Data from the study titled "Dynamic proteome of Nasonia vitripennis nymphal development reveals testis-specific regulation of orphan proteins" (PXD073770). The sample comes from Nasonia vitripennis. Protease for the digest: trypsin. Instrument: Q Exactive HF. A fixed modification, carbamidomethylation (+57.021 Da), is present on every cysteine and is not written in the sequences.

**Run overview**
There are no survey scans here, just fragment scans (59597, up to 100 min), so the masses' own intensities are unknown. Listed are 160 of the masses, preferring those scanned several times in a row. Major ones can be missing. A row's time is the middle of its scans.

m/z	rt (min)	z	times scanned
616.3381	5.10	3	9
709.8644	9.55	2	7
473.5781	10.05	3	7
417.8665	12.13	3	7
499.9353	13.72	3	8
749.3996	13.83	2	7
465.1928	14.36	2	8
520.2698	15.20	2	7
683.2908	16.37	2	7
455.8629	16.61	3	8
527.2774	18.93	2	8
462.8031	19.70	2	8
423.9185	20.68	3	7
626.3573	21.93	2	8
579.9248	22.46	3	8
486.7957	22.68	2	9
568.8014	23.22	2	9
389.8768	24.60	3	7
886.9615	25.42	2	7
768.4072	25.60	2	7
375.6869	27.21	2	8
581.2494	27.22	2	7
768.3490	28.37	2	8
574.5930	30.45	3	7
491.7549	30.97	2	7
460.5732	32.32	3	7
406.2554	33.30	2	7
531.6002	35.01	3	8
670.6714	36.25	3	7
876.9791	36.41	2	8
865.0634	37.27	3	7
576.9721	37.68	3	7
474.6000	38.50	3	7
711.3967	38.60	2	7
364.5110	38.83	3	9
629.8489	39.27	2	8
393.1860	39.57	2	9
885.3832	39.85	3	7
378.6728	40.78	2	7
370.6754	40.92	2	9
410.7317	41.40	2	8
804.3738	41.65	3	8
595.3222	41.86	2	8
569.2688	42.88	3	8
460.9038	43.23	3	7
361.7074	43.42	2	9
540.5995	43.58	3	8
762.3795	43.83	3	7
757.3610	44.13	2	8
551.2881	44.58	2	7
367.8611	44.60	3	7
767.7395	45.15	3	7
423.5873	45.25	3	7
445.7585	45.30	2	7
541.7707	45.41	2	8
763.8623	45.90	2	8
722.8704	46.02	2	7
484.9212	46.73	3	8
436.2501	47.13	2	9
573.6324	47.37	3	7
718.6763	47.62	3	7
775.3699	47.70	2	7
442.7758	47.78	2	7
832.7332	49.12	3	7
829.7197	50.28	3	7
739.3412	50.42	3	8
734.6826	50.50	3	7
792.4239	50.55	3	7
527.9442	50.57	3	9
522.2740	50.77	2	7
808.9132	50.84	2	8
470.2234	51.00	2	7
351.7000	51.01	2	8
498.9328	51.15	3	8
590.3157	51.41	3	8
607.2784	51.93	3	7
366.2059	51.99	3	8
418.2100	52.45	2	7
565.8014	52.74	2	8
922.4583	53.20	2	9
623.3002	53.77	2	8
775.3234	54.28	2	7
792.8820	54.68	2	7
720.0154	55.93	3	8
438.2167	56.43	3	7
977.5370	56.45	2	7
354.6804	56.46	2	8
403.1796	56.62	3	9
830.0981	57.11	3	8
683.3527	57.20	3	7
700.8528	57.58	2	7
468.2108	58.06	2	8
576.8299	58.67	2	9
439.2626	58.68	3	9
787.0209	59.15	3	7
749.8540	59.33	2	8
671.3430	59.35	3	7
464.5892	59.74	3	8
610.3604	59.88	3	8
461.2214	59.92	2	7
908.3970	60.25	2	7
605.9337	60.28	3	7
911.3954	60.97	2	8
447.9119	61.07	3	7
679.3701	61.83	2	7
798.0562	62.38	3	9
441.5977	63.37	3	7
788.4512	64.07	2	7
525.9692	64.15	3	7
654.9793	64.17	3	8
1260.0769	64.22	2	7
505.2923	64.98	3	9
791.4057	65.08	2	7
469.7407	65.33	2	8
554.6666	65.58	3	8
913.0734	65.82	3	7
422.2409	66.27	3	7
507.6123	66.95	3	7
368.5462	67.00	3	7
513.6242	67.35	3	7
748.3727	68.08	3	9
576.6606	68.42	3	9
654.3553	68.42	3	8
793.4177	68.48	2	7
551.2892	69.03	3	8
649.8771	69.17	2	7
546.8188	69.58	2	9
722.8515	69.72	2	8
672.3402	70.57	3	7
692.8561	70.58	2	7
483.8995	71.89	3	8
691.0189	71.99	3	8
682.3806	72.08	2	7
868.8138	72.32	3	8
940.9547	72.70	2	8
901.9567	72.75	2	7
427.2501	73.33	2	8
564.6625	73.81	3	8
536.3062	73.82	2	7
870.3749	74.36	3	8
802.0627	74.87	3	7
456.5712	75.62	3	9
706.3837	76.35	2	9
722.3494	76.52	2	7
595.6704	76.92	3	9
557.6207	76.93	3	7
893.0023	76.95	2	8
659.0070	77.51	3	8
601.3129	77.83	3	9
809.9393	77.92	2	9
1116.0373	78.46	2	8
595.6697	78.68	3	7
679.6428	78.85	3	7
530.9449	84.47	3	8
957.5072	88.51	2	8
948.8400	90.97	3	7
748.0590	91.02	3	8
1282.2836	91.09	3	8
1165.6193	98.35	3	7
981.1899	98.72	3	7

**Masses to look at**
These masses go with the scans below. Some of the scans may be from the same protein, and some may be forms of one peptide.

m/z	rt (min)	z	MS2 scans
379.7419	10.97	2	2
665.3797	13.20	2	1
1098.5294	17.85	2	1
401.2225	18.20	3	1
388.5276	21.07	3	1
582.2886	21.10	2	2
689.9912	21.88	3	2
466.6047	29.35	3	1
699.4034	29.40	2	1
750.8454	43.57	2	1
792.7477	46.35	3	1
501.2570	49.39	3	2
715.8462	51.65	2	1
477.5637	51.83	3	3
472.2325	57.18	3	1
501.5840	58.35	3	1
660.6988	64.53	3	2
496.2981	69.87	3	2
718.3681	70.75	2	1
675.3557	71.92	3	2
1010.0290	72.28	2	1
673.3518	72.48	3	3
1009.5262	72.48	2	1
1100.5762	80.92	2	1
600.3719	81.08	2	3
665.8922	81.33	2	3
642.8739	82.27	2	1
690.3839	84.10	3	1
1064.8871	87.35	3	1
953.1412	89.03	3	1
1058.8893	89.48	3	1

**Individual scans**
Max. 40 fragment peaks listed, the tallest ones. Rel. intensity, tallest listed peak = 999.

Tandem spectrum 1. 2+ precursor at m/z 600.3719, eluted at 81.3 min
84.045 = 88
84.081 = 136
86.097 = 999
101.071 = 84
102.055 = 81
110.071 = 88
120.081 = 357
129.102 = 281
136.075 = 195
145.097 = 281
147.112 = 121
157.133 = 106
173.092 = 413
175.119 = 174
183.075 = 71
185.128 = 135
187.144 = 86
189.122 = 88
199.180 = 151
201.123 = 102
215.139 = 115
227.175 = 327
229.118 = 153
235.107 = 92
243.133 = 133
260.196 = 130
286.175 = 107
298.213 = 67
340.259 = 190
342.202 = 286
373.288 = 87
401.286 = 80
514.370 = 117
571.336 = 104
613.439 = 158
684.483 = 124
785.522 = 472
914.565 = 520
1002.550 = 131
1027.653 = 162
Peak labels: 84.045 is Imm-E-H2O, 86.097 is Imm-L/I, 102.055 is Imm-E, 145.097 is a2, 157.133 is int(AI-CO), 173.092 is b2, 175.119 is y1, 185.128 is int(AI), 199.180 is int(LL-CO), 215.139 is int(IE-CO), 227.175 is int(LL), 243.133 is int(IE), 286.175 is b3, 340.259 is int(LLL), 401.286 is y3, 514.370 is y4, 613.439 is y5, 785.522 is y7, 914.565 is y8, 1027.653 is y9
Peptide matches: {"TAIETAVLLLR": "99%"}
From: T-complex protein 1 subunit gamma (A0A7M6UMW5)

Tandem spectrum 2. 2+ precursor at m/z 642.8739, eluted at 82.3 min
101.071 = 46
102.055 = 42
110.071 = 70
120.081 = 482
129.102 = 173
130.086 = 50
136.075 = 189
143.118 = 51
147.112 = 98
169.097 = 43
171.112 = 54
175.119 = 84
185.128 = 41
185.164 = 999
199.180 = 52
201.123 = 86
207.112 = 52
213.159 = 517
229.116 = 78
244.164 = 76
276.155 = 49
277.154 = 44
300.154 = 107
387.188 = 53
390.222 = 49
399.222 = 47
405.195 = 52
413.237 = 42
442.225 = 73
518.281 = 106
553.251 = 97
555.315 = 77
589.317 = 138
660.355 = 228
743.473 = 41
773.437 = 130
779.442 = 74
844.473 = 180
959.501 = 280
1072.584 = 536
Peak labels: 102.055 is Imm-E, 129.102 is y1-H2O, 130.086 is y1-NH3, 147.112 is y1, 185.128 is int(AL), 185.164 is a2, 201.123 is int(LD-CO), 213.159 is b2, 229.116 is int(LD), 276.155 is y2, 300.154 is int(LDA), 387.188 is y3-H2O, 405.195 is y3, 413.237 is int(ILDA), 518.281 is y4, 589.317 is y5, 660.355 is y6, 773.437 is y7, 844.473 is y8, 959.501 is y9, 1072.584 is y10
Peptide matches: {"VILDALAALEEK": "99%"}
From: Glycine--tRNA ligase (100123216, A0A7M7GBT4)

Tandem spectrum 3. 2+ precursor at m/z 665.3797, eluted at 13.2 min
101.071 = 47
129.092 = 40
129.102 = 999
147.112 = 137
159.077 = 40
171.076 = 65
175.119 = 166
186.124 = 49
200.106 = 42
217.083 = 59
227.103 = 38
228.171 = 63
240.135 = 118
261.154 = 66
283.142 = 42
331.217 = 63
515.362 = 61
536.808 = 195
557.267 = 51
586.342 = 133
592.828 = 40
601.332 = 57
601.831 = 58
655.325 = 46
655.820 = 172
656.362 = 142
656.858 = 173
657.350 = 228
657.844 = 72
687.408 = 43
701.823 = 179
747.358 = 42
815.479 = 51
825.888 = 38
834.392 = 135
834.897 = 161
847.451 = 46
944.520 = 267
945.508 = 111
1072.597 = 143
Peak labels: 101.071 is Imm-Q, 129.102 is y1-H2O, 147.112 is y1, 159.077 is b2, 240.135 is b3-H2O, 515.362 is y4, 536.808 is y9^2+, 586.342 is y10^2+, 656.362 is parent-H2O^2+, 656.858 is parent-NH3^2+, 687.408 is y6, 815.479 is y7, 944.520 is y8, 1072.597 is y9
Peptide matches: {"ASVKEQGDLVRK": "99%"}
From: Glycine--tRNA ligase (100123216, A0A7M7GBT4)

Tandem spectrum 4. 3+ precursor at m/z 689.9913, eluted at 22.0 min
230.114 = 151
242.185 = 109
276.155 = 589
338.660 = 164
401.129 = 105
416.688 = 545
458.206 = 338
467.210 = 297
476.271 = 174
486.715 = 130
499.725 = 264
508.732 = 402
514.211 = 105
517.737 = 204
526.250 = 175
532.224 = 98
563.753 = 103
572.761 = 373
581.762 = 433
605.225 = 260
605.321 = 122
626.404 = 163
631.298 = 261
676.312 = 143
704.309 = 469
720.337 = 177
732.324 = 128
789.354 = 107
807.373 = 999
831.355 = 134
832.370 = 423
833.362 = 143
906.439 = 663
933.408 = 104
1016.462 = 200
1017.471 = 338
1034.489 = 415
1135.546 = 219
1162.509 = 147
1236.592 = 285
Peak labels: 230.114 is int(QT), 242.185 is int(LK), 276.155 is y2, 416.688 is b8^2+, 458.206 is b9-H2O^2+, 467.210 is b9^2+, 476.271 is y4, 508.732 is b10-H2O^2+, 517.737 is b10^2+, 572.761 is b11-H2O^2+, 581.762 is b11^2+, 605.321 is y5, 631.298 is b12^2+, 676.312 is a7, 704.309 is b7, 720.337 is y6, 732.324 is b14^2+, 789.354 is y7-H2O, 807.373 is y7, 831.355 is b16-H2O^2+, 832.370 is b8, 906.439 is y8, 933.408 is b9, 1016.462 is b10-H2O, 1017.471 is y9-NH3, 1034.489 is y9, 1135.546 is y10, 1162.509 is b11, 1236.592 is y11
Peptide matches: {"GSAHDHVQTTQVSDESLKE": "99%"}
From: T-complex protein 1 subunit gamma (A0A7M6UMW5)

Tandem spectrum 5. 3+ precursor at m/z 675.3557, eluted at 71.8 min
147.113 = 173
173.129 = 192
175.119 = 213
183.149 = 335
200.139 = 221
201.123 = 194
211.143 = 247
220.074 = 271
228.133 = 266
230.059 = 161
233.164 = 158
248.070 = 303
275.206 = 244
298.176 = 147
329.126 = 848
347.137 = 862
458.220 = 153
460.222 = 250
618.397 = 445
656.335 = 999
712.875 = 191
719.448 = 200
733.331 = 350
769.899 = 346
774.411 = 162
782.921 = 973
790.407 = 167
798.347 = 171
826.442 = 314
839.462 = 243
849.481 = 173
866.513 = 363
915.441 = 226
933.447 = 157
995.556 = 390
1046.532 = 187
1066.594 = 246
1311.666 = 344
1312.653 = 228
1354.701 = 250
Peak labels: 147.113 is y1, 173.129 is int(LS-CO), 183.149 is int(LP-CO), 201.123 is int(LS), 211.143 is int(LP), 220.074 is a2, 230.059 is b2-H2O, 248.070 is b2, 275.206 is y2, 298.176 is int(PLS), 329.126 is b3-H2O, 347.137 is b3, 460.222 is b4, 618.397 is y5, 719.448 is y6, 774.411 is y14-NH3^2+, 782.921 is y14^2+, 839.462 is y15^2+, 849.481 is y7-NH3, 866.513 is y7, 995.556 is y8, 1066.594 is y9, 1354.701 is y12
Peptide matches: {"CSVLPLSSNAEFTPFVKK": "99%"}
From: Glycine--tRNA ligase (100123216, A0A7M7GBT4)

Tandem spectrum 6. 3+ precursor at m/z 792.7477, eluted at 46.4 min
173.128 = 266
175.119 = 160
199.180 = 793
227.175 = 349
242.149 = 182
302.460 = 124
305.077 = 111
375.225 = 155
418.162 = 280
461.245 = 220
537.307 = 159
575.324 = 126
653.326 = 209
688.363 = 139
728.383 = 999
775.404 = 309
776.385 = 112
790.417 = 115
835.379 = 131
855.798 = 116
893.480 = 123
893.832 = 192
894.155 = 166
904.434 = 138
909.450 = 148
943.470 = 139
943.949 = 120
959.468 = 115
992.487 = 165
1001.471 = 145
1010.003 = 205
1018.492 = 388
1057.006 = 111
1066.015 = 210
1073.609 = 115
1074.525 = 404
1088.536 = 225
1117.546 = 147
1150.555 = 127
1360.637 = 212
Peak labels: 175.119 is y1, 199.180 is a2, 227.175 is b2, 242.149 is int(IQ), 461.245 is y4, 688.363 is y6, 775.404 is y7, 904.434 is y8, 959.468 is y17^2+, 1001.471 is y9-NH3, 1010.003 is y18^2+, 1018.492 is y9, 1066.015 is y19-NH3^2+, 1074.525 is y19^2+, 1117.546 is y10, 1360.637 is y12
Peptide matches: {"LIETTTNLKNEVNESNIQSAR with an M+2 precursor": "99%"}
From: Midasin (A0A7M7IN47)

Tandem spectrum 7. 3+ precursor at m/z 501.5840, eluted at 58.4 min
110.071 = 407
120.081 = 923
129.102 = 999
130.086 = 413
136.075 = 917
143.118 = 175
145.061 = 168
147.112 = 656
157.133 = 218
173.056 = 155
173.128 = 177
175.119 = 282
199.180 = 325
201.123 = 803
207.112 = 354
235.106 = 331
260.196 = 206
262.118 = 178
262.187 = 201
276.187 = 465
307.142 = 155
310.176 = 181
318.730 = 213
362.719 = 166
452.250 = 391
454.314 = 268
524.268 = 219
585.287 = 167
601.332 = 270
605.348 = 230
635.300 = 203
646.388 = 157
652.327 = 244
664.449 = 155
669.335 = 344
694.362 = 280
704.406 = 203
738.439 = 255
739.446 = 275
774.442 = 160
Peak labels: 110.071 is Imm-H, 120.081 is Imm-F, 129.102 is y1-H2O, 130.086 is y1-NH3, 145.061 is a2, 147.112 is y1, 173.056 is b2, 260.196 is y2, 601.332 is y9^2+, 694.362 is y11^2+
Peptide matches: {"N[+0.9840]GECFRLDHLIK": "99%"}
From: Glycine--tRNA ligase (100123216, A0A7M7GBT4)

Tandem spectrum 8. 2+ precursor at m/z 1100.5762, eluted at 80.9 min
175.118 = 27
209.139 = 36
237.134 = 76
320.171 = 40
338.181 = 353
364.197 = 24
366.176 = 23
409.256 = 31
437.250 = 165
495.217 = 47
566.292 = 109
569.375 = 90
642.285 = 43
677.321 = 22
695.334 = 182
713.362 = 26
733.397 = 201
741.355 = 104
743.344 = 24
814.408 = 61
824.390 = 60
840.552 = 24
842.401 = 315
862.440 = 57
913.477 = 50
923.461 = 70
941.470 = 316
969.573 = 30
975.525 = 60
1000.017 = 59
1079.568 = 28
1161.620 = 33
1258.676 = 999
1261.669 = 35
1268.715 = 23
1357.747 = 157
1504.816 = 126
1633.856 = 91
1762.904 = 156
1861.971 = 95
Peak labels: 175.118 is y1, 209.139 is int(VH-CO), 237.134 is int(VH), 320.171 is b3-H2O, 338.181 is b3, 366.176 is int(HVE), 409.256 is a4, 437.250 is b4, 495.217 is int(HVEE), 566.292 is b5, 677.321 is b6-H2O, 695.334 is b6, 733.397 is y7, 814.408 is a7, 824.390 is b7-H2O, 842.401 is b7, 862.440 is y8, 913.477 is a8, 923.461 is b8-H2O, 941.470 is b8, 975.525 is y9, 1000.017 is y18^2+, 1161.620 is y11, 1258.676 is y12, 1357.747 is y13, 1504.816 is y14, 1633.856 is y15, 1762.904 is y16, 1861.971 is y17
Peptide matches: {"TVHVEEFVPSVIEPSFGIGR with an M+1 precursor": "99%"}
From: Glycine--tRNA ligase (100123216, A0A7M7GBT4)

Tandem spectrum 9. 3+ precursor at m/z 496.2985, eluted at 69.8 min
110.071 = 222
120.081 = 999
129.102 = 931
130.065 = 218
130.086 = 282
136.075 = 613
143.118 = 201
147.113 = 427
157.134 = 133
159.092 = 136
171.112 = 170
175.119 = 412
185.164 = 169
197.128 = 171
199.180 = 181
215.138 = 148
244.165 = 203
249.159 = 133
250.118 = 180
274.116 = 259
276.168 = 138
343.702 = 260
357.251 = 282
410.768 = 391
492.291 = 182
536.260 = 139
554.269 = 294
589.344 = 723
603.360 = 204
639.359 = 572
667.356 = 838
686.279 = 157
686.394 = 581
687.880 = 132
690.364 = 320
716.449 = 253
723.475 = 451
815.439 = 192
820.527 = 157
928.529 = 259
Peak labels: 120.081 is Imm-F, 129.102 is y1-H2O, 130.086 is y1-NH3, 136.075 is Imm-Y, 147.113 is y1, 357.251 is y3, 410.768 is y8^2+, 536.260 is b4-H2O, 554.269 is b4, 639.359 is a5, 667.356 is b5, 723.475 is y7, 820.527 is y8
Peptide matches: {"RYFSLPPVVAPLK": "90%"}
From: Glycine--tRNA ligase (100123216, A0A7M7GBT4)
Likely also present: IGNFKIEPPGLFR, 3+, precursor 496.61. Ions: 171.112 is b2, 175.119 is y1, 492.291 is y4, 589.344 is y5, 686.394 is y6, 815.439 is y7, 928.529 is y8

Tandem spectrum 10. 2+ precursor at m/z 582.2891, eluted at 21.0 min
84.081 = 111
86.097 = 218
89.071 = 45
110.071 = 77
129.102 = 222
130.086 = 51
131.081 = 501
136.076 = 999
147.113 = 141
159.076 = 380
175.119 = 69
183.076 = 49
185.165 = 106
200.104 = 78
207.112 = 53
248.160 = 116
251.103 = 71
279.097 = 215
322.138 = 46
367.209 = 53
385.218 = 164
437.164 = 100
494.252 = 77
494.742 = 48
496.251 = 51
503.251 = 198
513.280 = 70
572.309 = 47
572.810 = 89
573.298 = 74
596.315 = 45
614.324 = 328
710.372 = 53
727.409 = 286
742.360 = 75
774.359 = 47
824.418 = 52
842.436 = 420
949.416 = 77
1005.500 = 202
Peak labels: 84.081 is Imm-K-NH3, 86.097 is Imm-L/I, 110.071 is Imm-H, 129.102 is y1-H2O, 130.086 is y1-NH3, 131.081 is a2, 136.076 is Imm-Y, 147.113 is y1, 159.076 is b2, 248.160 is y2, 251.103 is int(YD-CO), 279.097 is int(YD), 322.138 is b3, 367.209 is y3-H2O, 385.218 is y3, 437.164 is b4, 494.252 is y8-H2O^2+, 494.742 is y8-NH3^2+, 496.251 is y4-NH3, 503.251 is y8^2+, 513.280 is y4, 596.315 is y5-H2O, 614.324 is y5, 727.409 is y6, 824.418 is y7-H2O, 842.436 is y7, 1005.500 is y8
Peptide matches: {"SAYDLTQHTK": "99%"}
From: Glycine--tRNA ligase (100123216, A0A7M7GBT4)

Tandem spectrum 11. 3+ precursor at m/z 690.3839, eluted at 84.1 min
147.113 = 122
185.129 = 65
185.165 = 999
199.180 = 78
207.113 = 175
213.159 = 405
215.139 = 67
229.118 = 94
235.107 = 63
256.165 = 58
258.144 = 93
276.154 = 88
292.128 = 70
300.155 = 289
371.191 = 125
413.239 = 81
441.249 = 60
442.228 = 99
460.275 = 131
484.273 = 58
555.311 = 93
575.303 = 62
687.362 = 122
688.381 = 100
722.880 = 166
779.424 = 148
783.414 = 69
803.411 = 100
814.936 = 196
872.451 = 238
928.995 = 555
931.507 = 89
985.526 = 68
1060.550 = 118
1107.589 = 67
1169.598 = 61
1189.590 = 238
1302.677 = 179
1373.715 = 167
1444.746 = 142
Compared with scan 2, this peptide measures about 784.40 Da heavier. Shared peaks include that scan's b2, y1 and y2. Moved by the same mass: that scan's y3 to 1189.590 (y10 here), y4 to 1302.677 (y11 here), y5 to 1373.715 (y12 here), y6 to 1444.746 (y13 here).
Peak labels: 147.113 is y1, 185.129 is int(AL), 185.165 is a2, 213.159 is b2, 229.118 is int(LD), 256.165 is int(ALA), 258.144 is y2-H2O, 276.154 is y2, 300.155 is int(LDA), 371.191 is int(DALA), 413.239 is int(ILDA), 460.275 is y4, 575.303 is y5, 687.362 is y12^2+, 688.381 is y6, 722.880 is y13^2+, 779.424 is y14^2+, 803.411 is y7, 814.936 is y15^2+, 872.451 is y16^2+, 928.995 is y17^2+, 931.507 is y8, 1060.550 is y9, 1189.590 is y10, 1302.677 is y11, 1373.715 is y12, 1444.746 is y13
Peptide matches: {"VILDALAALEEKDIDALEK": "99%"}
From: Glycine--tRNA ligase (100123216, A0A7M7GBT4)

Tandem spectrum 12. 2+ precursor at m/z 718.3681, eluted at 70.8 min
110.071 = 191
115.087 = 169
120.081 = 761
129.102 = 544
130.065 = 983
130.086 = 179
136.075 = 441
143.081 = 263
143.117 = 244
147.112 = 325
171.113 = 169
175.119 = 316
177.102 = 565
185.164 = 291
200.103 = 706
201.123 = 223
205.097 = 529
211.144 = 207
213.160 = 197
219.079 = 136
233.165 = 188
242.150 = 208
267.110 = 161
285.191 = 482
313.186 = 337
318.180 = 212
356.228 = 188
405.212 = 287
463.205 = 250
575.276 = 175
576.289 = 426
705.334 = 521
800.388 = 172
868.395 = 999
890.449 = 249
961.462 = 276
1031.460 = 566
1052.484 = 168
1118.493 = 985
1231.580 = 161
Peak labels: 115.087 is a2, 129.102 is y1-H2O, 130.086 is y1-NH3, 136.075 is Imm-Y, 143.081 is b2, 147.112 is y1, 200.103 is b3, 285.191 is a4, 313.186 is b4
Peptide matches: {"AAGLAGIEQW[+31.9898]PYK": "35%"}
From: T-complex protein 1 subunit gamma (A0A7M6UMW5), if the peptide is right

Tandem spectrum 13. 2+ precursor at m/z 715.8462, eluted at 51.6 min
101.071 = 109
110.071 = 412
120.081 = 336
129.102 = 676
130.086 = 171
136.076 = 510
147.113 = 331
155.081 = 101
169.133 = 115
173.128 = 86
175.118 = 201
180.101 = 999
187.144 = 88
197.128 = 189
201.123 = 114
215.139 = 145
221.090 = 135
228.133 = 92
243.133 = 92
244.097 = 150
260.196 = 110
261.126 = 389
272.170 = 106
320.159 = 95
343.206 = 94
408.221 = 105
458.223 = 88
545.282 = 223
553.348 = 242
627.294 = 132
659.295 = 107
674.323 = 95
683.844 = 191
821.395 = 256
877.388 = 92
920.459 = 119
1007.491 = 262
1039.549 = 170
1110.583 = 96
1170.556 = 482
Peak labels: 110.071 is Imm-H, 120.081 is Imm-F, 129.102 is y1-H2O, 130.086 is y1-NH3, 136.076 is Imm-Y, 147.113 is y1, 197.128 is b2-CH4SO, 261.126 is b2, 408.221 is y3, 545.282 is y4, 659.295 is y10^2+, 674.323 is y5, 683.844 is parent-CH4SO^2+, 821.395 is y6, 920.459 is y7, 1007.491 is y8, 1170.556 is y9
Peptide matches: {"IM[+15.9949]YSVFEHNFK": "90%"}
From: Glycine--tRNA ligase (100123216, A0A7M7GBT4)
Likely also present: YGVAGSDQVPLPAR, 2+, precursor 715.38. Ions: 175.118 is y1, 221.090 is b2, 320.159 is b3, 343.206 is y3, 553.348 is y5, 1039.549 is y10, 1110.583 is y11

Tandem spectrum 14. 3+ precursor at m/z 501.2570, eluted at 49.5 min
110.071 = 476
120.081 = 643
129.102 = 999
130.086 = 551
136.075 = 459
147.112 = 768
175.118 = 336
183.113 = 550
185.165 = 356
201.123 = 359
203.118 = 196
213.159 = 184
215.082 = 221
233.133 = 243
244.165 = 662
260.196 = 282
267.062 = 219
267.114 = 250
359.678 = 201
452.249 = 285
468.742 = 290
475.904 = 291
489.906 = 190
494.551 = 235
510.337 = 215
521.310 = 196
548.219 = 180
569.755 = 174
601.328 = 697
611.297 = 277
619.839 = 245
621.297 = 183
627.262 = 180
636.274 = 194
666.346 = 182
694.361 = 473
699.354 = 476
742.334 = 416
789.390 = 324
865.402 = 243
Relative to scan 7, the neutral mass is about 0.98 Da lighter. Shared peaks include scan 7's y1, y2, y9^2+ and y11^2+.
Peak labels: 110.071 is Imm-H, 120.081 is Imm-F, 129.102 is y1-H2O, 130.086 is y1-NH3, 147.112 is y1, 260.196 is y2, 510.337 is y4, 521.310 is y8^2+, 601.328 is y9^2+, 694.361 is y11^2+
Peptide matches: {"NGECFRLDHLIK": "99%"}
From: Glycine--tRNA ligase (100123216, A0A7M7GBT4)

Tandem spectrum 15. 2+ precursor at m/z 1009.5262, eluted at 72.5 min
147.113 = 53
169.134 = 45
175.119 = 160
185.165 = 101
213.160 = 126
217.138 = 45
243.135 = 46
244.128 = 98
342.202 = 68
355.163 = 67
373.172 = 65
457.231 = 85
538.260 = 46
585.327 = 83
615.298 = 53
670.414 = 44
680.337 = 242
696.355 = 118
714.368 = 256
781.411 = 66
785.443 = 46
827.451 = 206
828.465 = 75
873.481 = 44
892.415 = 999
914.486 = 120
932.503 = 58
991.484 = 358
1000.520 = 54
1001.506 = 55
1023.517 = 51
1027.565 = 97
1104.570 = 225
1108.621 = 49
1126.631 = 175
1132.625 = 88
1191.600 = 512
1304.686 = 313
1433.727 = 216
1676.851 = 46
Peak labels: 175.119 is y1, 185.165 is a2, 213.160 is b2, 243.135 is int(LE), 244.128 is int(DK), 342.202 is b3, 355.163 is int(PDAA), 373.172 is int(EDK), 457.231 is b4, 538.260 is y4, 585.327 is b5, 680.337 is y6, 696.355 is b6-H2O, 714.368 is b6, 781.411 is y14^2+, 827.451 is b7, 892.415 is y8, 914.486 is b8, 991.484 is y9, 1000.520 is parent-H2O^2+, 1027.565 is b9, 1104.570 is y10, 1108.621 is b10-H2O, 1126.631 is b10, 1191.600 is y11, 1304.686 is y12, 1433.727 is y13, 1676.851 is y15
Peptide matches: {"VLEDKELSLVPDAATFDR": "99%"}
From: Glycine--tRNA ligase (100123216, A0A7M7GBT4)

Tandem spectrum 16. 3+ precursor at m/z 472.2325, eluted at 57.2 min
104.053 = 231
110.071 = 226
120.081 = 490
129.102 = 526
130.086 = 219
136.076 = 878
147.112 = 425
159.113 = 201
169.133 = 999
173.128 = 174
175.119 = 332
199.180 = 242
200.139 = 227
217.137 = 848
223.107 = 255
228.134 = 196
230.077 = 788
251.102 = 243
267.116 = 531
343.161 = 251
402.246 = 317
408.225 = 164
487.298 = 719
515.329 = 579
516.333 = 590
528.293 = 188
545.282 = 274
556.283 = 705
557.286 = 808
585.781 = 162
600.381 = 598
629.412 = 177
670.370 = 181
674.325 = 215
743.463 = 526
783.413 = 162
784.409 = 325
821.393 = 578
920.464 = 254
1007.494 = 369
Against scan 13, this peptide measures about 16.00 Da lighter. Shared peaks include that scan's y1, y3, y4, y5, y6, y7 and y8.
Peak labels: 104.053 is Imm-M, 110.071 is Imm-H, 120.081 is Imm-F, 129.102 is y1-H2O, 130.086 is y1-NH3, 136.076 is Imm-Y, 147.112 is y1, 217.137 is a2, 408.225 is y3, 545.282 is y4, 585.781 is y9^2+, 674.325 is y5, 821.393 is y6, 920.464 is y7, 1007.494 is y8
Peptide matches: {"IMYSVFEHNFK": "99%"}
From: Glycine--tRNA ligase (100123216, A0A7M7GBT4)
Likely also present: RVDGAGINIINLR, 3+, precursor 470.94. Ions: 175.119 is y1, 402.246 is y3, 515.329 is y4, 556.283 is b6, 783.413 is b8

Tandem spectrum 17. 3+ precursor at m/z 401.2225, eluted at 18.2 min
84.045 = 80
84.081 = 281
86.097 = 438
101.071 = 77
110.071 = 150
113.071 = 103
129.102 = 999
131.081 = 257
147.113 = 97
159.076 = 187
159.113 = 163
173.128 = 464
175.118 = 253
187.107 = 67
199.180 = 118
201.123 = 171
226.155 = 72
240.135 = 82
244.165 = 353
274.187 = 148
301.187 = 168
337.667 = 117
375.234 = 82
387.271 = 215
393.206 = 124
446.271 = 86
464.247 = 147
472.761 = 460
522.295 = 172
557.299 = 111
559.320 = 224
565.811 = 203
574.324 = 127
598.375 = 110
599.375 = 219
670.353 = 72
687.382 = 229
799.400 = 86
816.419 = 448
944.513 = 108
Compared with scan 3, the neutral mass is about 128.10 Da lighter. The peaks in common include that scan's b2. Moved by the same mass: scan 3's y4 to 387.271 (y3 here), y6 to 559.320 (y5 here), y7 to 687.382 (y6 here), y8 to 816.419 (y7 here), y9 to 944.513 (y8 here).
Peak labels: 84.045 is Imm-E-H2O, 84.081 is Imm-K-NH3, 86.097 is Imm-L/I, 101.071 is Imm-Q, 131.081 is a2, 159.076 is b2, 159.113 is int(SV-CO), 175.118 is y1, 187.107 is int(SV), 240.135 is b3-H2O, 274.187 is y2, 387.271 is y3, 464.247 is y8-NH3^2+, 472.761 is y8^2+, 522.295 is y9^2+, 557.299 is y10-NH3^2+, 559.320 is y5, 565.811 is y10^2+, 670.353 is y6-NH3, 687.382 is y6, 799.400 is y7-NH3, 816.419 is y7, 944.513 is y8
Peptide matches: {"ASVKEQGDLVR": "99%"}
From: Glycine--tRNA ligase (100123216, A0A7M7GBT4)

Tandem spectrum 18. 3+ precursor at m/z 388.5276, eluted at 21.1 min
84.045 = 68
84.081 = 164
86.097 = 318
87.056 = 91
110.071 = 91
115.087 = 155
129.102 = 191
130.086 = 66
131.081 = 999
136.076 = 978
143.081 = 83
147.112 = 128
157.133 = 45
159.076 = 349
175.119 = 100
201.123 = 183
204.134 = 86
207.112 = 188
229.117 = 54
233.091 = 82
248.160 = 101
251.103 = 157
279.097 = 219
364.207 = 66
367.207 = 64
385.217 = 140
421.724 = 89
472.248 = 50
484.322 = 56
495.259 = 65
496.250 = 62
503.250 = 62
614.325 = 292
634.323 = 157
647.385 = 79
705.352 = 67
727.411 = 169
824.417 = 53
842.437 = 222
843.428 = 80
Same neutral mass as scan 10, at another charge and at about the same time. Shared peaks include that scan's b2, y1, y2, y3, y5, y6, y7 and y8^2+.
Peak labels: 84.045 is Imm-Q-NH3, 84.081 is Imm-K-NH3, 86.097 is Imm-L/I, 110.071 is Imm-H, 129.102 is y1-H2O, 130.086 is y1-NH3, 131.081 is a2, 136.076 is Imm-Y, 147.112 is y1, 159.076 is b2, 201.123 is int(DL-CO), 229.117 is int(DL), 248.160 is y2, 251.103 is int(YD-CO), 279.097 is int(YD), 364.207 is y6^2+, 367.207 is y3-H2O, 385.217 is y3, 421.724 is y7^2+, 495.259 is y4-H2O, 496.250 is y4-NH3, 503.250 is y8^2+, 614.325 is y5, 727.411 is y6, 824.417 is y7-H2O, 842.437 is y7
Peptide matches: {"SAYDLTQHTK": "99%"}
From: Glycine--tRNA ligase (100123216, A0A7M7GBT4)

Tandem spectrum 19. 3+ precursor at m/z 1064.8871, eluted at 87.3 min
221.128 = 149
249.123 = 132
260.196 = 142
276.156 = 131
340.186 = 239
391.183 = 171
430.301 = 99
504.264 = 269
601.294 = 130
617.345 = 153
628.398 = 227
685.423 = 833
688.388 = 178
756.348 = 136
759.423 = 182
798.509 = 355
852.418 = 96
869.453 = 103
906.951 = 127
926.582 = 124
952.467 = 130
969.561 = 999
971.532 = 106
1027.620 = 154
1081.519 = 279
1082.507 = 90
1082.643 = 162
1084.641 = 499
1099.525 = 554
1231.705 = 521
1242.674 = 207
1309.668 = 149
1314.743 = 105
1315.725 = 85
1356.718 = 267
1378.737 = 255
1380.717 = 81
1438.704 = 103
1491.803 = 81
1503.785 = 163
Peak labels: 260.196 is y2, 340.186 is int(EPI), 430.301 is y4, 601.294 is int(PIEFN), 628.398 is y6, 685.423 is y7, 756.348 is b7, 798.509 is y8, 852.418 is b8-NH3, 869.453 is b8, 926.582 is y9, 952.467 is b9-H2O, 1027.620 is y10, 1081.519 is b10-H2O, 1082.507 is b10-NH3, 1084.641 is y11, 1099.525 is b10, 1231.705 is y12, 1309.668 is b12, 1314.743 is y13-CH4SO, 1378.737 is y13, 1438.704 is b13, 1491.803 is y14, 1503.785 is y27^2+
Peptide matches: {"SPITQNDLTEPIEFNLM[+15.9949]FGTQIGPTGLIK with an M+2 precursor": "98%"}
From: Glycine--tRNA ligase (100123216, A0A7M7GBT4)

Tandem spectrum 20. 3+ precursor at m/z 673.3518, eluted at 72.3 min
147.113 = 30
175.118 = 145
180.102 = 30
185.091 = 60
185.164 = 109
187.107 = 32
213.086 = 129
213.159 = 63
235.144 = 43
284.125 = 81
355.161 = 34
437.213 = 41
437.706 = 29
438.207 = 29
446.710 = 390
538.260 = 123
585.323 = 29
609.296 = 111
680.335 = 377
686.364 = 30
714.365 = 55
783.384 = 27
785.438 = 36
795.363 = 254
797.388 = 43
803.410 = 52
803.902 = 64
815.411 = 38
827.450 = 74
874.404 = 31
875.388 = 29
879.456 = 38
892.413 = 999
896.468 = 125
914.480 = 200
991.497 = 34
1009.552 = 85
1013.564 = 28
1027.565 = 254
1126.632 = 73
The same neutral mass as scan 15, at another charge and at about the same time. Shared peaks include scan 15's b7, b8, b9, b10, y1, y4, y6 and y8.
Peak labels: 175.118 is y1, 185.091 is int(PD-CO), 185.164 is a2, 213.086 is int(PD), 213.159 is b2, 284.125 is int(PDA), 355.161 is int(PDAA), 437.213 is y3, 437.706 is y8-H2O^2+, 438.207 is y8-H2O^2+ 13C, 446.710 is y8^2+, 538.260 is y4, 585.323 is b5, 609.296 is y5, 680.335 is y6, 714.365 is b6, 795.363 is y7, 827.450 is b7, 874.404 is y8-H2O, 875.388 is y8-NH3, 892.413 is y8, 896.468 is b8-H2O, 914.480 is b8, 1009.552 is b9-H2O, 1027.565 is b9, 1126.632 is b10
Peptide matches: {"VLEDKELSLVPDAATFDR": "99%"}
From: Glycine--tRNA ligase (100123216, A0A7M7GBT4)

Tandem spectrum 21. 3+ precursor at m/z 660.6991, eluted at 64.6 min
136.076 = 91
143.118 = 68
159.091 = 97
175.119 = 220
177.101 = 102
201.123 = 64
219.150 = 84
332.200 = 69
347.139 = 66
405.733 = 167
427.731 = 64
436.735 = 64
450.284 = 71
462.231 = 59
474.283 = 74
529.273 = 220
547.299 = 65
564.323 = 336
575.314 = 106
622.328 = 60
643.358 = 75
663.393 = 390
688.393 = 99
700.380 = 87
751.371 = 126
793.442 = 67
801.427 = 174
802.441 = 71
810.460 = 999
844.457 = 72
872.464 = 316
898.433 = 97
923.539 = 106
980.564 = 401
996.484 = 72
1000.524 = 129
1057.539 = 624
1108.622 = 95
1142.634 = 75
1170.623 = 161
Peak labels: 175.119 is y1, 177.101 is a2, 332.200 is y5^2+, 405.733 is y6^2+, 427.731 is b8-H2O^2+, 436.735 is b8^2+, 450.284 is y3, 474.283 is b4, 529.273 is b10^2+, 547.299 is y4-NH3, 564.323 is y4, 663.393 is y5, 700.380 is b6, 793.442 is y6-NH3, 801.427 is b7, 810.460 is y6, 872.464 is b8, 923.539 is y7, 980.564 is y8, 1000.524 is b9, 1057.539 is b10, 1108.622 is y9, 1142.634 is a11, 1170.623 is b11
Peptide matches: {"GFLRPETAQGIFVNFKR": "99%"}
From: Glycine--tRNA ligase (100123216, A0A7M7GBT4)

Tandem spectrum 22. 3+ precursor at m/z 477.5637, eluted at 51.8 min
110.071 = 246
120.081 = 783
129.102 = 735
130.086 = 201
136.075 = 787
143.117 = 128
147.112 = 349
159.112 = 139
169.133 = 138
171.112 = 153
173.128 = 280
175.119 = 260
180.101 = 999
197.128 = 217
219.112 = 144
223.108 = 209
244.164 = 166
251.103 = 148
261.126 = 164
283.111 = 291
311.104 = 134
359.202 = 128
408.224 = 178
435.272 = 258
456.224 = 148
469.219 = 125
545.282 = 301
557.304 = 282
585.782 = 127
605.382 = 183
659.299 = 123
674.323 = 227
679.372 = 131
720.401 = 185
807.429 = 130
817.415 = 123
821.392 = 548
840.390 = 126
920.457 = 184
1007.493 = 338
The same neutral mass as scan 13, in a different charge state and at about the same time. The peaks in common include scan 13's y1, y3, y4, y5, y6, y7, y8 and y10^2+.
Peak labels: 110.071 is Imm-H, 120.081 is Imm-F, 129.102 is y1-H2O, 130.086 is y1-NH3, 136.075 is Imm-Y, 147.112 is y1, 197.128 is b2-CH4SO, 223.108 is int(YS-CO), 251.103 is int(YS), 261.126 is b2, 283.111 is int(M[+15.9949]Y-CO), 311.104 is int(M[+15.9949]Y), 408.224 is y3, 545.282 is y4, 585.782 is y9^2+, 659.299 is y10^2+, 674.323 is y5, 821.392 is y6, 920.457 is y7, 1007.493 is y8
Peptide matches: {"IM[+15.9949]YSVFEHNFK": "99%"}
From: Glycine--tRNA ligase (100123216, A0A7M7GBT4)

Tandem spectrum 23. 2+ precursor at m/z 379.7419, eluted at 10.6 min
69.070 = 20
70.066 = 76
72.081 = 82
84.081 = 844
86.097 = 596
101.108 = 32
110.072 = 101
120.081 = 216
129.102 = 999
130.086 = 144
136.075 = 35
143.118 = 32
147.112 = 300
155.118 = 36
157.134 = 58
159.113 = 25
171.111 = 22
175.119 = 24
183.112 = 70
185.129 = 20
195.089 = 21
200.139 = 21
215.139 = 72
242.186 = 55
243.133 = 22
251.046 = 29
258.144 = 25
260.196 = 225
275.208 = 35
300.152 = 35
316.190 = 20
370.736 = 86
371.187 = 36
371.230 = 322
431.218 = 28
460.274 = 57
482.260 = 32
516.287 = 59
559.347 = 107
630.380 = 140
Peak labels: 72.081 is Imm-V, 84.081 is Imm-K-NH3, 86.097 is Imm-L/I, 101.108 is a1, 129.102 is y1-H2O, 130.086 is y1-NH3, 143.118 is int(AV-CO), 147.112 is y1, 171.111 is int(AV), 183.112 is b2-NH3, 200.139 is b2, 215.139 is int(EL-CO), 242.186 is y2-H2O, 243.133 is int(EL), 260.196 is y2, 300.152 is int(VAE), 370.736 is parent-H2O^2+, 371.230 is parent-NH3^2+, 460.274 is y4, 482.260 is b5-NH3, 559.347 is y5, 630.380 is y6
Peptide matches: {"KAVAELK": "98%"}
From: Glycine--tRNA ligase (100123216, A0A7M7GBT4)

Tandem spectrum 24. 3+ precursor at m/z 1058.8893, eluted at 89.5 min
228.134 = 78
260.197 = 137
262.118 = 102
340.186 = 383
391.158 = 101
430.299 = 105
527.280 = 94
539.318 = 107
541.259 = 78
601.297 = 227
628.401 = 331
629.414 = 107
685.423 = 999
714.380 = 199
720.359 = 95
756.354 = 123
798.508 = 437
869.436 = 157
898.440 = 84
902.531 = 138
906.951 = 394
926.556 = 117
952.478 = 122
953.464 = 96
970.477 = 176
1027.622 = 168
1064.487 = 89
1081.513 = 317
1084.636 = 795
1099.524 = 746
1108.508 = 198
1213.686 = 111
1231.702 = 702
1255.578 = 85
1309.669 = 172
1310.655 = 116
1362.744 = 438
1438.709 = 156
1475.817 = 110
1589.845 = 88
Peak labels: 228.134 is int(NL), 260.197 is y2, 262.118 is int(FN), 340.186 is int(EPI), 391.158 is int(EFN), 430.299 is y4, 527.280 is b5, 601.297 is int(PIEFN), 628.401 is y6, 685.423 is y7, 714.380 is int(PIEFNL), 756.354 is b7, 798.508 is y8, 869.436 is b8, 926.556 is y9, 952.478 is b9-H2O, 953.464 is b9-NH3, 970.477 is b9, 1027.622 is y10, 1081.513 is b10-H2O, 1084.636 is y11, 1099.524 is b10, 1213.686 is y12-H2O, 1231.702 is y12, 1309.669 is b12, 1362.744 is y13, 1438.709 is b13, 1475.817 is y14, 1589.845 is y15
Peptide matches: {"SPITQNDLTEPIEFNLMFGTQIGPTGLIK": "98%"}
From: Glycine--tRNA ligase (100123216, A0A7M7GBT4)

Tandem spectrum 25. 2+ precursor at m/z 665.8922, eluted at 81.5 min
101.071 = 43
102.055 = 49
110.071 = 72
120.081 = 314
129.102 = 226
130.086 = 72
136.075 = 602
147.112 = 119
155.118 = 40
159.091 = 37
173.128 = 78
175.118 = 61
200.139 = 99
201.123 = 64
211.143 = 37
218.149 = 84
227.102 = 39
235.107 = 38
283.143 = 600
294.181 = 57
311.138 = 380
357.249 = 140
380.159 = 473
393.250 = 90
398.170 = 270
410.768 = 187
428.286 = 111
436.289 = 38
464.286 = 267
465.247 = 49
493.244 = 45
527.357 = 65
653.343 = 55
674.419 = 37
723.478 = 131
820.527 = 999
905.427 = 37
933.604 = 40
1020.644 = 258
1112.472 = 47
Compared with scan 9, the neutral mass is about 156.10 Da lighter. Recurring here: that scan's y1, y3, y7, y8 and y8^2+. Moved by the same mass: scan 9's b4 to 398.170 (b3 here).
Peak labels: 120.081 is Imm-F, 129.102 is y1-H2O, 130.086 is y1-NH3, 136.075 is Imm-Y, 147.112 is y1, 173.128 is int(SL-CO), 201.123 is int(SL), 211.143 is int(LP), 235.107 is int(FS), 283.143 is a2, 294.181 is int(PPV), 311.138 is b2, 357.249 is y3, 380.159 is b3-H2O, 393.250 is int(PPVV), 398.170 is b3, 410.768 is y8^2+, 428.286 is y4, 464.286 is int(PPVVA), 493.244 is b4-H2O, 527.357 is y5, 723.478 is y7, 820.527 is y8, 933.604 is y9, 1020.644 is y10
Peptide matches: {"YFSLPPVVAPLK": "99%"}
From: Glycine--tRNA ligase (100123216, A0A7M7GBT4)

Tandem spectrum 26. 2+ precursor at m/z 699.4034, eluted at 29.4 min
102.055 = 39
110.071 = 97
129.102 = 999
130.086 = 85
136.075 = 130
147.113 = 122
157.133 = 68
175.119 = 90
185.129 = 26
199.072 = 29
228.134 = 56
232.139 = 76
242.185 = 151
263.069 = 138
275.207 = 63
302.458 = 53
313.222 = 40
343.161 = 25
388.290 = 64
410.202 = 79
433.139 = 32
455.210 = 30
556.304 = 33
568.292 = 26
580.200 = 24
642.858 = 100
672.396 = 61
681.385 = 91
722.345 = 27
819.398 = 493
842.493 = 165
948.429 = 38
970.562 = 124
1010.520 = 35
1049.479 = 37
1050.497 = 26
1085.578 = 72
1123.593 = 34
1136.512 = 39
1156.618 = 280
Peak labels: 102.055 is Imm-E, 129.102 is y1-H2O, 130.086 is y1-NH3, 147.113 is y1, 242.185 is b2, 275.207 is y2, 313.222 is b3, 388.290 is y3, 455.210 is int(PELD), 556.304 is b6, 568.292 is int(PELDI), 642.858 is y12^2+, 842.493 is y7, 970.562 is y9, 1010.520 is b10, 1085.578 is y10, 1123.593 is b11, 1156.618 is y11
Peptide matches: {"LKADGAPELDIKK": "99%"}
From: Glycine--tRNA ligase (100123216, A0A7M7GBT4)
Likely also present: M[+15.9949]DSTEPPYSEAR, 2+, precursor 699.80. Ions: 175.119 is y1, 263.069 is b2, 722.345 is y6, 819.398 is y7, 1049.479 is y9, 1136.512 is y10

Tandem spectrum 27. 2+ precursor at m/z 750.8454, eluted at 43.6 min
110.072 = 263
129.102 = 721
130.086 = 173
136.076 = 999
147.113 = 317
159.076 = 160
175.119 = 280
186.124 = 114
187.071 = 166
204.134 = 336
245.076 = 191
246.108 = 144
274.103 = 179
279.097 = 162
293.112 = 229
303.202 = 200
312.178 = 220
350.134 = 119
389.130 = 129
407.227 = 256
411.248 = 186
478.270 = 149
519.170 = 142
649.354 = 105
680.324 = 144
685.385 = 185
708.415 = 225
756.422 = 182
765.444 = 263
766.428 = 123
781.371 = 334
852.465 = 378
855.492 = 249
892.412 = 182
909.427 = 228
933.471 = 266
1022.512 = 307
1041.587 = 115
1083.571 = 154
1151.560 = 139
Peak labels: 129.102 is y1-H2O, 130.086 is y1-NH3, 136.076 is Imm-Y, 147.113 is y1, 159.076 is a2, 187.071 is b2, 274.103 is int(SDA), 350.134 is b3, 407.227 is y3, 478.270 is y4, 680.324 is y6, 781.371 is y7, 909.427 is y8, 1022.512 is y9, 1151.560 is y10
Peptide matches: {"GEYELQTSDAPYK": "99%"}
From: Glycine--tRNA ligase (100123216, A0A7M7GBT4)

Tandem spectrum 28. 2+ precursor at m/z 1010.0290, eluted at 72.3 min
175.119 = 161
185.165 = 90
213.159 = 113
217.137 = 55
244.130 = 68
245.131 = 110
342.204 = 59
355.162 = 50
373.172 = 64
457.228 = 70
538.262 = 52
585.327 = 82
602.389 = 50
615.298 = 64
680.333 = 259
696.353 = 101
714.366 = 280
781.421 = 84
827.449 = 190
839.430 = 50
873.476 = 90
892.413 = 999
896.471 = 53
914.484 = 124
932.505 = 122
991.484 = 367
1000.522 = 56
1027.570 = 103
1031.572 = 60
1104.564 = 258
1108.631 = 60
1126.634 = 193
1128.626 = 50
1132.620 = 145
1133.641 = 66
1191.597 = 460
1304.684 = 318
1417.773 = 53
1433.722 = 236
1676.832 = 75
Peak labels: 175.119 is y1, 185.165 is a2, 213.159 is b2, 244.130 is int(DK), 342.204 is b3, 355.162 is int(PDAA), 373.172 is int(EDK), 457.228 is b4, 538.262 is y4, 585.327 is b5, 680.333 is y6, 696.353 is b6-H2O, 714.366 is b6, 781.421 is y14^2+, 827.449 is b7, 892.413 is y8, 896.471 is b8-H2O, 914.484 is b8, 991.484 is y9, 1000.522 is parent-H2O^2+, 1027.570 is b9, 1104.564 is y10, 1108.631 is b10-H2O, 1126.634 is b10, 1191.597 is y11, 1304.684 is y12, 1433.722 is y13, 1676.832 is y15
Peptide matches: {"VLEDKELSLVPDAATFDR with an M+1 precursor": "99%"}
From: Glycine--tRNA ligase (100123216, A0A7M7GBT4)

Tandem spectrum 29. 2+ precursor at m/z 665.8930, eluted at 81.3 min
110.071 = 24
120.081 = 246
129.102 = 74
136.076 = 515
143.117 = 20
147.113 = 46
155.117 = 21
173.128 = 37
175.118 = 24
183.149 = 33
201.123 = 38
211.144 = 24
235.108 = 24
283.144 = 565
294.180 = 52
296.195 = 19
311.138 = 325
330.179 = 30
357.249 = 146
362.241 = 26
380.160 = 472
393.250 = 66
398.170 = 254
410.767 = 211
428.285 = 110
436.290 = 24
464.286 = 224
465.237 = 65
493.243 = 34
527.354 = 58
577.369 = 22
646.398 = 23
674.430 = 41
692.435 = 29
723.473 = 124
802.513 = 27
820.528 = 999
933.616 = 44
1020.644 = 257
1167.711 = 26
The same precursor as scan 25 and at about the same time. Recurring here: that scan's y3, y4, y5, y7, y8, y8^2+, y9 and y10.
Peak labels: 120.081 is Imm-F, 129.102 is y1-H2O, 136.076 is Imm-Y, 147.113 is y1, 173.128 is int(SL-CO), 183.149 is int(LP-CO), 201.123 is int(SL), 211.144 is int(LP), 235.108 is int(FS), 283.144 is a2, 294.180 is int(PPV), 296.195 is int(PVV), 311.138 is b2, 357.249 is y3, 362.241 is y7^2+, 380.160 is b3-H2O, 393.250 is int(PPVV), 398.170 is b3, 410.767 is y8^2+, 428.285 is y4, 464.286 is int(PPVVA), 493.243 is b4-H2O, 527.354 is y5, 577.369 is int(PVVAPL), 723.473 is y7, 820.528 is y8, 933.616 is y9, 1020.644 is y10, 1167.711 is y11
Peptide matches: {"YFSLPPVVAPLK": "99%"}
From: Glycine--tRNA ligase (100123216, A0A7M7GBT4)

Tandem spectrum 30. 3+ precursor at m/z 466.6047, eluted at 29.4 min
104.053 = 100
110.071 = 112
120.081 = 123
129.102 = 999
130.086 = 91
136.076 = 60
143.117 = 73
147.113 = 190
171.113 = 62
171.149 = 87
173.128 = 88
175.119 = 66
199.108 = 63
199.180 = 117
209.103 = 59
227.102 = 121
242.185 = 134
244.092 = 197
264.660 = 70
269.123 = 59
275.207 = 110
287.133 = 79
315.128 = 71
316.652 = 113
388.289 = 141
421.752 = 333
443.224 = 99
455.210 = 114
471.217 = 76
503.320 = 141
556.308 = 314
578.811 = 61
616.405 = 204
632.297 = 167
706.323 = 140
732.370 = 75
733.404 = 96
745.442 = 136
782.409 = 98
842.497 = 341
The same neutral mass as scan 26, at another charge and at about the same time. Recurring here: that scan's b2, b6, y1, y2, y3 and y7.
Peak labels: 129.102 is y1-H2O, 130.086 is y1-NH3, 147.113 is y1, 242.185 is b2, 244.092 is int(ADG), 275.207 is y2, 315.128 is int(ADGA), 388.289 is y3, 421.752 is y7^2+, 455.210 is int(PELD), 503.320 is y4, 556.308 is b6, 578.811 is y11^2+, 616.405 is y5, 745.442 is y6, 782.409 is b8, 842.497 is y7
Peptide matches: {"LKADGAPELDIKK": "99%"}
From: Glycine--tRNA ligase (100123216, A0A7M7GBT4)

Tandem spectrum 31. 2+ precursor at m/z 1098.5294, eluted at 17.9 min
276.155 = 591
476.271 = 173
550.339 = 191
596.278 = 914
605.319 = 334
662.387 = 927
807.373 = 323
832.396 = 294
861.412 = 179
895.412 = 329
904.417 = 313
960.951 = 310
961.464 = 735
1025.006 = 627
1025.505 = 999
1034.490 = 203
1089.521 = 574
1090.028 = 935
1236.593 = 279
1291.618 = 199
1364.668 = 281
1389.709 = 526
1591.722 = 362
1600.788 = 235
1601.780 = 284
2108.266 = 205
Compared with scan 4, the neutral mass is about 128.09 Da heavier. The peaks in common include scan 4's y2, y4, y5, y7, y9 and y11. Moved by the same mass: scan 4's b7 to 832.396 (b8 here).
Peak labels: 276.155 is y2, 476.271 is y4, 596.278 is b6, 605.319 is y5, 807.373 is y7, 832.396 is b8, 895.412 is b17-H2O^2+, 904.417 is b17^2+, 960.951 is b18^2+, 1025.006 is b19^2+, 1025.505 is b19^2+ 13C, 1034.490 is y9, 1089.521 is parent-H2O^2+, 1090.028 is parent-NH3^2+, 1236.593 is y11, 1364.668 is y12, 1389.709 is b13, 1591.722 is b15, 1600.788 is y14, 1601.780 is y14 13C
Peptide matches: {"KGSAHDHVQTTQVSDESLKE": "99%"}
From: T-complex protein 1 subunit gamma (A0A7M6UMW5)

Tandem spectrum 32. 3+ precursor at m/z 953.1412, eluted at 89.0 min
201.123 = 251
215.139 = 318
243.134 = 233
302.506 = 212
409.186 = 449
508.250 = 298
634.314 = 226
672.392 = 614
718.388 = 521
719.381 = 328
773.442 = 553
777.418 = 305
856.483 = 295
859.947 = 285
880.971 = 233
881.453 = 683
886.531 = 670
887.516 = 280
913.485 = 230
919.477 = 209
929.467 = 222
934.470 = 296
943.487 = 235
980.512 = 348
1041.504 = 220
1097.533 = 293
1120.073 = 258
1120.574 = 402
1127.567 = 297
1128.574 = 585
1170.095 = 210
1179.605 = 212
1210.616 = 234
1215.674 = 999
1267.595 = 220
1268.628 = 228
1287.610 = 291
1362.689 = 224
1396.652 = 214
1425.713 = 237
Peak labels: 215.139 is y4-NH3^2+, 409.186 is b3, 508.250 is b4, 672.392 is y6, 773.442 is y7, 886.531 is y8, 1267.595 is b10, 1362.689 is y23-H2O^2+, 1396.652 is b11
Peptide matches: {"NFFVLEEQM[+15.9949]LEVDCSILTPESVLK with an M+1 precursor": "90%"}
From: Glycine--tRNA ligase (100123216, A0A7M7GBT4)

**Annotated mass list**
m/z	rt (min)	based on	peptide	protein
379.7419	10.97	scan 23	KAVAELK	Glycine--tRNA ligase (A0A7M7GBT4)
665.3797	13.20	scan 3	ASVKEQGDLVRK	Glycine--tRNA ligase (A0A7M7GBT4)
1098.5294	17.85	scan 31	KGSAHDHVQTTQVSDESLKE	T-complex protein 1 subunit gamma (A0A7M6UMW5)
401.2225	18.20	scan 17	ASVKEQGDLVR	Glycine--tRNA ligase (A0A7M7GBT4)
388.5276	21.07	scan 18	SAYDLTQHTK	Glycine--tRNA ligase (A0A7M7GBT4)
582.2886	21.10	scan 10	SAYDLTQHTK	Glycine--tRNA ligase (A0A7M7GBT4)
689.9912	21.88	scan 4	GSAHDHVQTTQVSDESLKE	T-complex protein 1 subunit gamma (A0A7M6UMW5)
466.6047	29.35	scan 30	LKADGAPELDIKK	Glycine--tRNA ligase (A0A7M7GBT4)
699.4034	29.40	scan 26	LKADGAPELDIKK	Glycine--tRNA ligase (A0A7M7GBT4)
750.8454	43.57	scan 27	GEYELQTSDAPYK	Glycine--tRNA ligase (A0A7M7GBT4)
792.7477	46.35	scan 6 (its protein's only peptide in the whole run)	LIETTTNLKNEVNESNIQSAR with an M+2 precursor	Midasin (A0A7M7IN47) (rests on one peptide)
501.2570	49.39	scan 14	NGECFRLDHLIK	Glycine--tRNA ligase (A0A7M7GBT4)
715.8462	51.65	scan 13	IM[+15.9949]YSVFEHNFK	Glycine--tRNA ligase (A0A7M7GBT4)
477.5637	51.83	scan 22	IM[+15.9949]YSVFEHNFK	Glycine--tRNA ligase (A0A7M7GBT4)
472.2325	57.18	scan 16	IMYSVFEHNFK	Glycine--tRNA ligase (A0A7M7GBT4)
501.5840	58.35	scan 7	N[+0.9840]GECFRLDHLIK	Glycine--tRNA ligase (A0A7M7GBT4)
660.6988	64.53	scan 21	GFLRPETAQGIFVNFKR	Glycine--tRNA ligase (A0A7M7GBT4)
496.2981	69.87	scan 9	RYFSLPPVVAPLK	Glycine--tRNA ligase (A0A7M7GBT4)
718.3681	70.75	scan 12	AAGLAGIEQW[+31.9898]PYK (only a guess)	T-complex protein 1 subunit gamma (A0A7M6UMW5), if the peptide is right
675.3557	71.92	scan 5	CSVLPLSSNAEFTPFVKK	Glycine--tRNA ligase (A0A7M7GBT4)
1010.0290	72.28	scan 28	VLEDKELSLVPDAATFDR with an M+1 precursor	Glycine--tRNA ligase (A0A7M7GBT4)
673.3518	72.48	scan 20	VLEDKELSLVPDAATFDR	Glycine--tRNA ligase (A0A7M7GBT4)
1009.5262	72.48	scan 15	VLEDKELSLVPDAATFDR	Glycine--tRNA ligase (A0A7M7GBT4)
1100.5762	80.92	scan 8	TVHVEEFVPSVIEPSFGIGR with an M+1 precursor	Glycine--tRNA ligase (A0A7M7GBT4)
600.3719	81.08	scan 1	TAIETAVLLLR	T-complex protein 1 subunit gamma (A0A7M6UMW5)
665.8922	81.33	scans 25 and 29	YFSLPPVVAPLK	Glycine--tRNA ligase (A0A7M7GBT4)
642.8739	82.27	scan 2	VILDALAALEEK	Glycine--tRNA ligase (A0A7M7GBT4)
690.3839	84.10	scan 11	VILDALAALEEKDIDALEK	Glycine--tRNA ligase (A0A7M7GBT4)
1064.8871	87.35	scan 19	SPITQNDLTEPIEFNLM[+15.9949]FGTQIGPTGLIK with an M+2 precursor	Glycine--tRNA ligase (A0A7M7GBT4)
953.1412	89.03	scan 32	NFFVLEEQM[+15.9949]LEVDCSILTPESVLK with an M+1 precursor	Glycine--tRNA ligase (A0A7M7GBT4)
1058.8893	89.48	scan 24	SPITQNDLTEPIEFNLMFGTQIGPTGLIK	Glycine--tRNA ligase (A0A7M7GBT4)

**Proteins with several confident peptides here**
- Scans 1, 4 and 31: 3 peptides of T-complex protein 1 subunit gamma (A0A7M6UMW5). These scans cover residues 510-520 and 531-550 of its 550 residues. Scan 12 may belong here too.
- Scans 2, 3, 5, 7, 8, 9, 10, 11, 13, 14, 15, 16, 17, 18, 19, 20, 21, 22, 23, 24, 25, 26, 27, 28, 29, 30 and 32: 18 peptides of Glycine--tRNA ligase (100123216, A0A7M7GBT4). These scans cover residues 73-103, 108-125, 171-194, 212-223, 269-314, 469-478, 518-536, 542-554, 568-598 and 607-637 of its 737 residues.